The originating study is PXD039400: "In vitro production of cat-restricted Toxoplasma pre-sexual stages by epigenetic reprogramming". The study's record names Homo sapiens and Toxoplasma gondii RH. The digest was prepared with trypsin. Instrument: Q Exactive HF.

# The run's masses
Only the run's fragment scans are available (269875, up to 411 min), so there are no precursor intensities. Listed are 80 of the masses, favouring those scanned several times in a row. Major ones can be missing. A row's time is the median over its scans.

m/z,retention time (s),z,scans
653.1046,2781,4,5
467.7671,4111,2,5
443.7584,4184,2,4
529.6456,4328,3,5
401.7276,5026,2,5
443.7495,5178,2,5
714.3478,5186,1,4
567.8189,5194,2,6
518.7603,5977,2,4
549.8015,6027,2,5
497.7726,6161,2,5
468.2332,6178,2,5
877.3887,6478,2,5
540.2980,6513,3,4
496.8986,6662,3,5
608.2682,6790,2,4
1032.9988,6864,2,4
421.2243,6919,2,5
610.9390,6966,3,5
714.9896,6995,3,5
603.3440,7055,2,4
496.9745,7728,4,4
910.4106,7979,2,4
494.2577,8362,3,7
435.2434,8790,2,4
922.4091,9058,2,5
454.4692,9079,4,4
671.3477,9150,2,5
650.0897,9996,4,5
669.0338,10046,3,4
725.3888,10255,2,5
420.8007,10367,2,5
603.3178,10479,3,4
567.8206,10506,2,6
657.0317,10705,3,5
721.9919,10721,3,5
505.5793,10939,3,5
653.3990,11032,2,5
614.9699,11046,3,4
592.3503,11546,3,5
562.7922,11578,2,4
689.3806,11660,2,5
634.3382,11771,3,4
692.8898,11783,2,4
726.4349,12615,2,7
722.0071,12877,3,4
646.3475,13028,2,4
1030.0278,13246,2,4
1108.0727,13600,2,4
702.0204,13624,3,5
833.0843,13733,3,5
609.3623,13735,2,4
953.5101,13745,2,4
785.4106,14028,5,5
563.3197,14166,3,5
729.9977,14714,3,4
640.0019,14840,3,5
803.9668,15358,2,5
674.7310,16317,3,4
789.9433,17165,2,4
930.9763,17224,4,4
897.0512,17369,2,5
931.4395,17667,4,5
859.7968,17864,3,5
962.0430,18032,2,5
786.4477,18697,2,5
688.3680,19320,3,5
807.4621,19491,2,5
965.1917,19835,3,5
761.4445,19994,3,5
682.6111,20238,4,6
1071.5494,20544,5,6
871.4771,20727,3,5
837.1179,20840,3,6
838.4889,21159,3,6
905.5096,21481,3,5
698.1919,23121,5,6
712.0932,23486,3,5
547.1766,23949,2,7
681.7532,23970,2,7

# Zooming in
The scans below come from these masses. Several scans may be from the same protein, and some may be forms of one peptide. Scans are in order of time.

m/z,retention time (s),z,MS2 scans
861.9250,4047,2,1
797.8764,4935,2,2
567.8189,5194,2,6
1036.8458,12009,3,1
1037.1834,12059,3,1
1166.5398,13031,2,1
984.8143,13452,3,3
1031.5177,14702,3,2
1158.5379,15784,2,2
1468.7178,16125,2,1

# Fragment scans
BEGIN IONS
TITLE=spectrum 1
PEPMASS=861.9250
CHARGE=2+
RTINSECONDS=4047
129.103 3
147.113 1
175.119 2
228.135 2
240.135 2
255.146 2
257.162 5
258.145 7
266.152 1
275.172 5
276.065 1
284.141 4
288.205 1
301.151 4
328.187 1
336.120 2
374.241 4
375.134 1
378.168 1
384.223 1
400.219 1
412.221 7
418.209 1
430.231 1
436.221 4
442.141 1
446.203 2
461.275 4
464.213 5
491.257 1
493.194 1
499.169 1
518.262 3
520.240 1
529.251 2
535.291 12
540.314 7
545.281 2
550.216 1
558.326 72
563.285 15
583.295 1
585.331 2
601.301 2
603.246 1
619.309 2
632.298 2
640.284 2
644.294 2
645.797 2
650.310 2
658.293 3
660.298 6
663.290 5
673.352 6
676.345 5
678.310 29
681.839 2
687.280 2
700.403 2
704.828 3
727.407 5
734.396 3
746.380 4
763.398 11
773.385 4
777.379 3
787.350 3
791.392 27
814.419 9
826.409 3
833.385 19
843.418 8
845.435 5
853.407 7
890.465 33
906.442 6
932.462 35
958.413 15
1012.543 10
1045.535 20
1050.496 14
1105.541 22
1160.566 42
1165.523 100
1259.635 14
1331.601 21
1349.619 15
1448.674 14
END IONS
Explained peaks: {"y1": 147.113, "y2": 275.172, "y3": 374.241, "y4": 461.275, "y5": 558.326, "y6": 673.352, "y7": 833.385, "y8": 932.462, "y9": 1045.535, "y10": 1160.566, "y11": 1259.635, "b3": 301.151, "b4": 464.213, "b5": 563.285, "b6": 678.310, "b7": 791.392, "b8": 890.465, "b9": 1050.496, "b10": 1165.523, "b12": 1349.619, "b13": 1448.674, "y1-H2O": 129.103, "y2-H2O": 257.162, "y2-NH3": 258.145, "y5-H2O": 540.314, "b4-H2O": 446.203, "b6-H2O": 660.298, "b7-H2O": 773.385, "b12-H2O": 1331.601, "a4": 436.221, "a5": 535.291, "a7": 763.398, "precursor-NH3²⁺": 853.407, "VQ internal": 228.135, "C(+57.02)D internal": 276.065, "VDI internal": 328.187, "GDY internal": 336.120, "VC(+57.02)D internal": 375.134, "DYV internal": 378.168, "PSVQ internal": 412.221, "DYVD internal": 493.194}
Sequence: KGDYVDIVC(+57.02)DPSVQK - 99%

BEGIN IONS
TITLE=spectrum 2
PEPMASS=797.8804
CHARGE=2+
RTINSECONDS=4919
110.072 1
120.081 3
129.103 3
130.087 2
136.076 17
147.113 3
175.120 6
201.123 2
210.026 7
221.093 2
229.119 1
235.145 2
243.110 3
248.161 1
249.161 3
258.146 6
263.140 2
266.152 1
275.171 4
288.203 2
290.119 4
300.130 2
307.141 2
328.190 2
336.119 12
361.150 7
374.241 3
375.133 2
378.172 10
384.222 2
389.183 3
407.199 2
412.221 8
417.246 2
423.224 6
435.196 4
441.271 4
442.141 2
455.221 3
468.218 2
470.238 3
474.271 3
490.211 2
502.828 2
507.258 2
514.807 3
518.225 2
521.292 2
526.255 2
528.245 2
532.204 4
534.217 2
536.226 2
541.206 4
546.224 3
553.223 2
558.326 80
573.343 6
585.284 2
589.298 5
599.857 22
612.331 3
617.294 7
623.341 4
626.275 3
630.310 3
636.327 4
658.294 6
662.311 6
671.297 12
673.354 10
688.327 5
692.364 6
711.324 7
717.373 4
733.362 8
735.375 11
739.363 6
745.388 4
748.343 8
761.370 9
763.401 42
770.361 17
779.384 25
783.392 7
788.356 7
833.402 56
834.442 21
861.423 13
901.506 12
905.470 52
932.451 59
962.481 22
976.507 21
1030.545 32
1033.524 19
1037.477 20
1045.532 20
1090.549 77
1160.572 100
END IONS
Against scan 1, this peptide measures about 128.09 Da lighter. Shared peaks include that scan's y1, y2, y3, y5, y6, y8, y9 and y10. Moved by the same mass: that scan's b4 to 336.119 (b3 here), b5 to 435.196 (b4 here).
Explained peaks: {"y1": 147.113, "y2": 275.171, "y3": 374.241, "y5": 558.326, "y6": 673.354, "y8": 932.451, "y9": 1045.532, "y10": 1160.572, "y11²⁺": 630.310, "b3": 336.119, "b4": 435.196, "y1-H2O": 129.103, "y1-NH3": 130.087, "y2-NH3": 258.146, "b5-H2O": 532.204, "VDI internal": 328.190, "VC(+57.02)D internal": 375.133, "PSVQ internal": 412.221, "immonium Y": 136.076}
Sequence: GDYVDIVC(+57.02)DPSVQK - 99%

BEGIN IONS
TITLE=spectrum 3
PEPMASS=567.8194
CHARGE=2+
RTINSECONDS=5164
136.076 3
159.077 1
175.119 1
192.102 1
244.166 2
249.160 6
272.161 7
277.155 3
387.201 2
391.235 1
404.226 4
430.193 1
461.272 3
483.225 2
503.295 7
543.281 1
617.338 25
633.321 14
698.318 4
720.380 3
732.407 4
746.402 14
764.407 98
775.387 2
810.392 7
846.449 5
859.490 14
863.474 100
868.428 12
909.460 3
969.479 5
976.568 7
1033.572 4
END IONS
Explained peaks: {"y1": 175.119, "y3": 404.226, "y4": 503.295, "y5": 617.338, "y6": 764.407, "y7": 863.474, "y8": 976.568, "b2": 159.077, "b3": 272.161, "y3-NH3": 387.201, "y6-H2O": 746.402, "y7-NH3": 846.449, "a3": 244.166}
Sequence: TGIVFNVTQR - 99%

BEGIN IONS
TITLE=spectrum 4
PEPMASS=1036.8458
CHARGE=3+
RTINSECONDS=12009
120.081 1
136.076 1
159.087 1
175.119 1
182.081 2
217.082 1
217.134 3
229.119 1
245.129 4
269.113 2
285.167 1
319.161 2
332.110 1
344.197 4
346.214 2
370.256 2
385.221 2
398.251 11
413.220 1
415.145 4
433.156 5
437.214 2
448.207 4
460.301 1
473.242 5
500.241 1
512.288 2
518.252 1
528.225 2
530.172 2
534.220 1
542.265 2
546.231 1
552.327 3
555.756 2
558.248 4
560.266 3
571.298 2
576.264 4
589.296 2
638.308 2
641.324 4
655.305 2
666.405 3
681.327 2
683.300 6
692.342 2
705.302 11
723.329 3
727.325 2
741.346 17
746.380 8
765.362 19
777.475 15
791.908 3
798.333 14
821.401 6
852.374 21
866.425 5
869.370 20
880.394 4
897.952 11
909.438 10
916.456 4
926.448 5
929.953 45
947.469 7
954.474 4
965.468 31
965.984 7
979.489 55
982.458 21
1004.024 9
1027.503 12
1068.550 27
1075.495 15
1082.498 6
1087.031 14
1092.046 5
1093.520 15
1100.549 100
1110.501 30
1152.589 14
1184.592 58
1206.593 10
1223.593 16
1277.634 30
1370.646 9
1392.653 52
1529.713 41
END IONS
Explained peaks: {"y1": 182.081, "y2": 269.113, "y6": 741.346, "y8": 909.438, "b2": 285.167, "b3": 398.251, "b5": 552.327, "b7": 777.475, "b15²⁺": 791.908, "b17²⁺": 929.953, "b18²⁺": 979.489, "b20²⁺": 1100.549, "b22²⁺": 1184.592, "y6-H2O": 723.329, "b20-NH3²⁺": 1092.046, "a3": 370.256, "PFV internal": 344.197, "PAPF internal": 413.220, "PFVE internal": 473.242, "PAPFV internal": 512.288, "immonium F": 120.081, "immonium Y": 136.076}
Sequence: RQIPGPKPGC(+57.02)FVSGTM(+15.99)EVLEPAPFVESY - 90%

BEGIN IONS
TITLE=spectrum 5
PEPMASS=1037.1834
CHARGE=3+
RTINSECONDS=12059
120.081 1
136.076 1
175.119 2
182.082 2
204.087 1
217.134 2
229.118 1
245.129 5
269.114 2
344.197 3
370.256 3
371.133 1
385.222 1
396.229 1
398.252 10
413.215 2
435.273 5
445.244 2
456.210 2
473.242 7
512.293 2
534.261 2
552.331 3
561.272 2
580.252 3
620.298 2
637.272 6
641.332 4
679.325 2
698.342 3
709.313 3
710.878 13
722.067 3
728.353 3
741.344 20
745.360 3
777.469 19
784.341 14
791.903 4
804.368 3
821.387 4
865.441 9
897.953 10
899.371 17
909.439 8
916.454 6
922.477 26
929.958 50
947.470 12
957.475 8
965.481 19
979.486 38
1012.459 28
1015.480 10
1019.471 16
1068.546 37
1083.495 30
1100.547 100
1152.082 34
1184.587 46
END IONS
Explained peaks: {"y1": 182.082, "y2": 269.114, "y6": 741.344, "y8": 909.439, "b3": 398.252, "b5": 552.331, "b7": 777.469, "b15²⁺": 791.903, "b16²⁺": 865.441, "b17²⁺": 929.958, "b18²⁺": 979.486, "b20²⁺": 1100.547, "b22²⁺": 1184.587, "a3": 370.256, "PF-CO internal": 217.134, "EV internal": 229.118, "PF internal": 245.129, "PFV internal": 344.197, "PFVE internal": 473.242, "PAPFVE internal": 641.332, "immonium F": 120.081, "immonium Y": 136.076}
Sequence: RQIPGPKPGC(+57.02)FVSGTM(+15.99)EVLEPAPFVESY selected as M+1 - 80%; RQIPGPKP(+15.99)GC(+57.02)FVSGTMEVLEPAPFVESY selected as M+1 - 10%

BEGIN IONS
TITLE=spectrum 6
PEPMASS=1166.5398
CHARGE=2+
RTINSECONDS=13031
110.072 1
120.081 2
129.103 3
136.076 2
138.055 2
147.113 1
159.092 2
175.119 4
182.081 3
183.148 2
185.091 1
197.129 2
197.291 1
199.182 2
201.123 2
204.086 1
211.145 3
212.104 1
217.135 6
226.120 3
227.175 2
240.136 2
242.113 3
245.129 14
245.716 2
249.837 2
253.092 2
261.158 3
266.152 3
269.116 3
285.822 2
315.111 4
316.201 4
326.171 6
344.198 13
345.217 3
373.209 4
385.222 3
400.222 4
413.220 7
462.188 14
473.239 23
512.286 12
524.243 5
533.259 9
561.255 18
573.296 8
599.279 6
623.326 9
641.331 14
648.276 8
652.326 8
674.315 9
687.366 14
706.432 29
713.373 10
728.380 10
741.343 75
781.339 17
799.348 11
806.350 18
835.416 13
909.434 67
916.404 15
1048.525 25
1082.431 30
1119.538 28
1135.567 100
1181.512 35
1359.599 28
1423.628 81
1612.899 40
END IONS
Compared with scan 4, this peptide measures about 776.45 Da lighter. Shared peaks include scan 4's y1, y2, y6 and y8.
Explained peaks: {"y1": 182.081, "y2": 269.116, "y6": 741.343, "y8": 909.434, "b3": 315.111, "b4": 462.188, "b5": 561.255, "b6": 648.276, "b8": 806.350, "b10": 1082.431, "b11": 1181.512, "b13": 1423.628, "a5": 533.259, "PAP internal": 266.152, "PFV internal": 344.198, "PAPF internal": 413.220, "PFVE internal": 473.239, "PAPFV internal": 512.286, "PAPFVE internal": 641.331, "immonium F": 120.081, "immonium Y": 136.076}
Sequence: PGC(+57.02)FVSGTM(+15.99)EVLEPAPFVESY - 99%

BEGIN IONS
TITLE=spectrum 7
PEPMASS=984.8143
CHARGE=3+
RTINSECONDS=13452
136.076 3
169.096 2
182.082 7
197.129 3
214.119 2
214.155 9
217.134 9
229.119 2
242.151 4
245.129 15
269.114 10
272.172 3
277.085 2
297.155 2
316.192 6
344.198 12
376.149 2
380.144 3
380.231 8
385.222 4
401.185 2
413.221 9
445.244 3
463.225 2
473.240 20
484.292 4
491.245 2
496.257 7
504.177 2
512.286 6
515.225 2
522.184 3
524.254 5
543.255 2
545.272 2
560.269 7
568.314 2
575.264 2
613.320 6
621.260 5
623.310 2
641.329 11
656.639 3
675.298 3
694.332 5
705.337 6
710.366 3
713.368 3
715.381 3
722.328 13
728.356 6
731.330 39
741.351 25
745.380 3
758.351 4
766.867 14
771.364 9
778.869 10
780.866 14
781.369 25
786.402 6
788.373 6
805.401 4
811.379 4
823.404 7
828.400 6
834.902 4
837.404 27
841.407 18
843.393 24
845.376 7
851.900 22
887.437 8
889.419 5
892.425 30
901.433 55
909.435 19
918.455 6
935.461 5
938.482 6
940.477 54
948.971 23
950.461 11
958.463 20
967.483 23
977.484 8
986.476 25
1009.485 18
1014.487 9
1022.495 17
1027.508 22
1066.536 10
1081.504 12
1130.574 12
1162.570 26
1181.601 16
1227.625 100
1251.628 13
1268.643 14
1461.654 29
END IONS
Compared with scan 4, the neutral mass is about 156.09 Da lighter. Shared peaks include scan 4's y1, y2, y6 and y8. Moved by the same mass, divided by the ion's charge: that scan's b3 to 242.151 (b2 here), b17²⁺ to 851.900 (b16²⁺ here), b18²⁺ to 901.433 (b17²⁺ here), b20²⁺ to 1022.495 (b19²⁺ here).
Explained peaks: {"y1": 182.082, "y2": 269.114, "y6": 741.351, "y8": 909.435, "b2": 242.151, "b11": 1181.601, "b12": 1268.643, "b16²⁺": 851.900, "b17²⁺": 901.433, "b19²⁺": 1022.495, "y3-H2O": 380.144, "b9-NH3": 918.455, "b12-NH3": 1251.628, "b14-NH3²⁺": 705.337, "b15-NH3²⁺": 778.869, "b16-NH3²⁺": 843.393, "b17-H2O²⁺": 892.425, "b18-H2O²⁺": 948.971, "a2": 214.155, "PFV internal": 344.198, "PGPK internal": 380.231, "PAPF internal": 413.221, "PFVE internal": 473.240, "PAPFV internal": 512.286, "PFVES internal": 560.269, "PAPFVE internal": 641.329, "immonium Y": 136.076}
Sequence: QIPGPKPGC(+57.02)FVSGTM(+15.99)EVLEPAPFVESY - 90%

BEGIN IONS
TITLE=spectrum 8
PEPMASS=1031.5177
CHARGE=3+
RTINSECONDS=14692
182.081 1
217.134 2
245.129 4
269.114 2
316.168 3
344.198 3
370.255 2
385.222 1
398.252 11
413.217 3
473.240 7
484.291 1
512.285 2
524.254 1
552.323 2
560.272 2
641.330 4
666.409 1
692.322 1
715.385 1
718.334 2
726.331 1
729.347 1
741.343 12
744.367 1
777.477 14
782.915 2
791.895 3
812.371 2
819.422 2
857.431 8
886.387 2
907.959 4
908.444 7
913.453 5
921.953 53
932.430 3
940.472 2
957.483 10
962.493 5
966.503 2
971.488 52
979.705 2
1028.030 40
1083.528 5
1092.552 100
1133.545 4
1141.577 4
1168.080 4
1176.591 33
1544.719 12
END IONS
Against scan 4, this peptide measures about 15.98 Da lighter. The peaks in common include that scan's b3, b5, b7, y1, y2 and y6. Shifted by that mass, divided by the ion's charge: scan 4's b17²⁺ to 921.953, b18²⁺ to 971.488, b20²⁺ to 1092.552, b22²⁺ to 1176.591.
Explained peaks: {"y1": 182.081, "y2": 269.114, "y6": 741.343, "b3": 398.252, "b5": 552.323, "b7": 777.477, "b16²⁺": 857.431, "b17²⁺": 921.953, "b18²⁺": 971.488, "b19²⁺": 1028.030, "b20²⁺": 1092.552, "b22²⁺": 1176.591, "y10-H2O": 1133.545, "b22-NH3²⁺": 1168.080, "a3": 370.255, "PF-CO internal": 217.134, "PF internal": 245.129, "APF internal": 316.168, "PFV internal": 344.198, "PAPF internal": 413.217, "MEVL internal": 473.240, "PAPFV internal": 512.285, "PFVES internal": 560.272, "PAPFVE internal": 641.330}
Sequence: RQIPGPKPGC(+57.02)FVSGTMEVLEPAPFVESY - 90%

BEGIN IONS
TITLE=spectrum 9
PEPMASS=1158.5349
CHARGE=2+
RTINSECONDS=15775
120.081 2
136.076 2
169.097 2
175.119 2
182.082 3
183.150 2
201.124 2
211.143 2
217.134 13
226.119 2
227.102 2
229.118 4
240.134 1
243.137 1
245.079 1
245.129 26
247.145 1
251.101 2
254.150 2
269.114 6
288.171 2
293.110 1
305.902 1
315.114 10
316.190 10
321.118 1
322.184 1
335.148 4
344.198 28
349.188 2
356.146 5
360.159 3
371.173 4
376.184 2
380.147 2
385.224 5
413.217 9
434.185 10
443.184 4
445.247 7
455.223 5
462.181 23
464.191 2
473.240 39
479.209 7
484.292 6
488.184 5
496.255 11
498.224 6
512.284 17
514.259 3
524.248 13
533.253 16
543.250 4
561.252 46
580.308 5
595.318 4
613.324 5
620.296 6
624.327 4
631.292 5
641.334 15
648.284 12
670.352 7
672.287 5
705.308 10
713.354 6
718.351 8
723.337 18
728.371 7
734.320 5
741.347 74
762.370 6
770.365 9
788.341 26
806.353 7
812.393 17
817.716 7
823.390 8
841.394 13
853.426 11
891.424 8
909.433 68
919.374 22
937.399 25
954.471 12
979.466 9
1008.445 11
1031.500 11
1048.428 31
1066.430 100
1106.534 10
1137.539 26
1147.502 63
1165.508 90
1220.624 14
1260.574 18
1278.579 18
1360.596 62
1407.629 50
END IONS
Relative to scan 6, this peptide measures about 16.01 Da lighter. Shared peaks include that scan's b4, b5, b6, b8, y1, y2, y6 and y8. Shifted by that mass: scan 6's b10 to 1066.430, b11 to 1165.508, b13 to 1407.629.
Explained peaks: {"y1": 182.082, "y2": 269.114, "y6": 741.347, "y7": 812.393, "y8": 909.433, "b3": 315.114, "b4": 462.181, "b5": 561.252, "b6": 648.284, "b7": 705.308, "b8": 806.353, "b9": 937.399, "b10": 1066.430, "b11": 1165.508, "b12": 1278.579, "b13": 1407.629, "y2-H2O": 251.101, "y3-H2O": 380.147, "y4-H2O": 479.209, "y6-H2O": 723.337, "y8-H2O": 891.424, "b8-H2O": 788.341, "b9-H2O": 919.374, "b10-H2O": 1048.428, "b11-H2O": 1147.502, "b12-H2O": 1260.574, "a4": 434.185, "a5": 533.253, "PA internal": 169.097, "EV-CO internal": 201.124, "PF-CO internal": 217.134, "EP internal": 227.102, "EV internal": 229.118, "PF internal": 245.129, "FV internal": 247.145, "PFV internal": 344.198, "MEV internal": 360.159, "PAPF internal": 413.217, "PFVE internal": 473.240, "PAPFV internal": 512.284, "PAPFVE internal": 641.334, "immonium F": 120.081, "immonium Y": 136.076}
Sequence: PGC(+57.02)FVSGTMEVLEPAPFVESY - 99%

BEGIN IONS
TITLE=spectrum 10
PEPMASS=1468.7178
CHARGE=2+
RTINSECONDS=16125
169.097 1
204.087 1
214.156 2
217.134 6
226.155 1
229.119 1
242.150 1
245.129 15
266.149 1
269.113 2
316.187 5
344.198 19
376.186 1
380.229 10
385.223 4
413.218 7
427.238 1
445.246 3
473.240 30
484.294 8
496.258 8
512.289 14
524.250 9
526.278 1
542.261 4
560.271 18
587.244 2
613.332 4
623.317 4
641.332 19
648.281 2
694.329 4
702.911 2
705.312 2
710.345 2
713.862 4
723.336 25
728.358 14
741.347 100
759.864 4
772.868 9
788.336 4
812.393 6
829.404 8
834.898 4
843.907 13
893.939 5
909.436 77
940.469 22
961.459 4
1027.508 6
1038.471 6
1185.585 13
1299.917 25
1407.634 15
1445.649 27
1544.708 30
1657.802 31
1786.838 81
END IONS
Against scan 7, the neutral mass is about 16.00 Da lighter. Shared peaks include that scan's b2, y2, y6 and y8. Shifted by that mass, divided by the ion's charge: that scan's b16²⁺ to 843.907.
Explained peaks: {"y2": 269.113, "y6": 741.347, "y8": 909.436, "y9": 1038.471, "b2": 242.150, "b14²⁺": 713.862, "b16²⁺": 843.907, "y6-H2O": 723.336, "b16-H2O²⁺": 834.898, "a2": 214.156, "PAP internal": 266.149, "PFV internal": 344.198, "FVE internal": 376.186, "PGPK internal": 380.229, "PAPF internal": 413.218, "MEVL internal": 473.240, "PAPFV internal": 512.289, "PFVES internal": 560.271, "PAPFVE internal": 641.332, "PGC(+57.02)FVS internal": 648.281}
Sequence: QIPGPKPGC(+57.02)FVSGTMEVLEPAPFVESY - 90%

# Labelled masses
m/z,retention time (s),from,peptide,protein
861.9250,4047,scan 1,KGDYVDIVC(+57.02)DPSVQK,"Ribosomal protein L21, putative (A0A125YMU1)"
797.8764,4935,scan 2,GDYVDIVC(+57.02)DPSVQK,"Ribosomal protein L21, putative (A0A125YMU1)"
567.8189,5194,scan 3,TGIVFNVTQR,"Ribosomal protein L21, putative (A0A125YMU1)"
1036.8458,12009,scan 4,RQIPGPKPGC(+57.02)FVSGTM(+15.99)EVLEPAPFVESY,"Ribosomal protein L21, putative (A0A125YMU1)"
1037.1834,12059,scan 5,RQIPGPKPGC(+57.02)FVSGTM(+15.99)EVLEPAPFVESY selected as M+1 (site uncertain),"Ribosomal protein L21, putative (A0A125YMU1)"
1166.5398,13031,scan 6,PGC(+57.02)FVSGTM(+15.99)EVLEPAPFVESY,"Ribosomal protein L21, putative (A0A125YMU1)"
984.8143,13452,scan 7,QIPGPKPGC(+57.02)FVSGTM(+15.99)EVLEPAPFVESY,"Ribosomal protein L21, putative (A0A125YMU1)"
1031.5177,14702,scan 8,RQIPGPKPGC(+57.02)FVSGTMEVLEPAPFVESY,"Ribosomal protein L21, putative (A0A125YMU1)"
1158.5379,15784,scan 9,PGC(+57.02)FVSGTMEVLEPAPFVESY,"Ribosomal protein L21, putative (A0A125YMU1)"
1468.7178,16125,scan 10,QIPGPKPGC(+57.02)FVSGTMEVLEPAPFVESY,"Ribosomal protein L21, putative (A0A125YMU1)"

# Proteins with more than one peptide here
- Scans 1, 2, 3, 4, 5, 6, 7, 8, 9 and 10: 6 peptides of Ribosomal protein L21, putative (BN1205_006195, A0A125YMU1, Toxoplasma gondii). These scans cover residues 36-50, 61-70 and 130-157 of its 157 residues.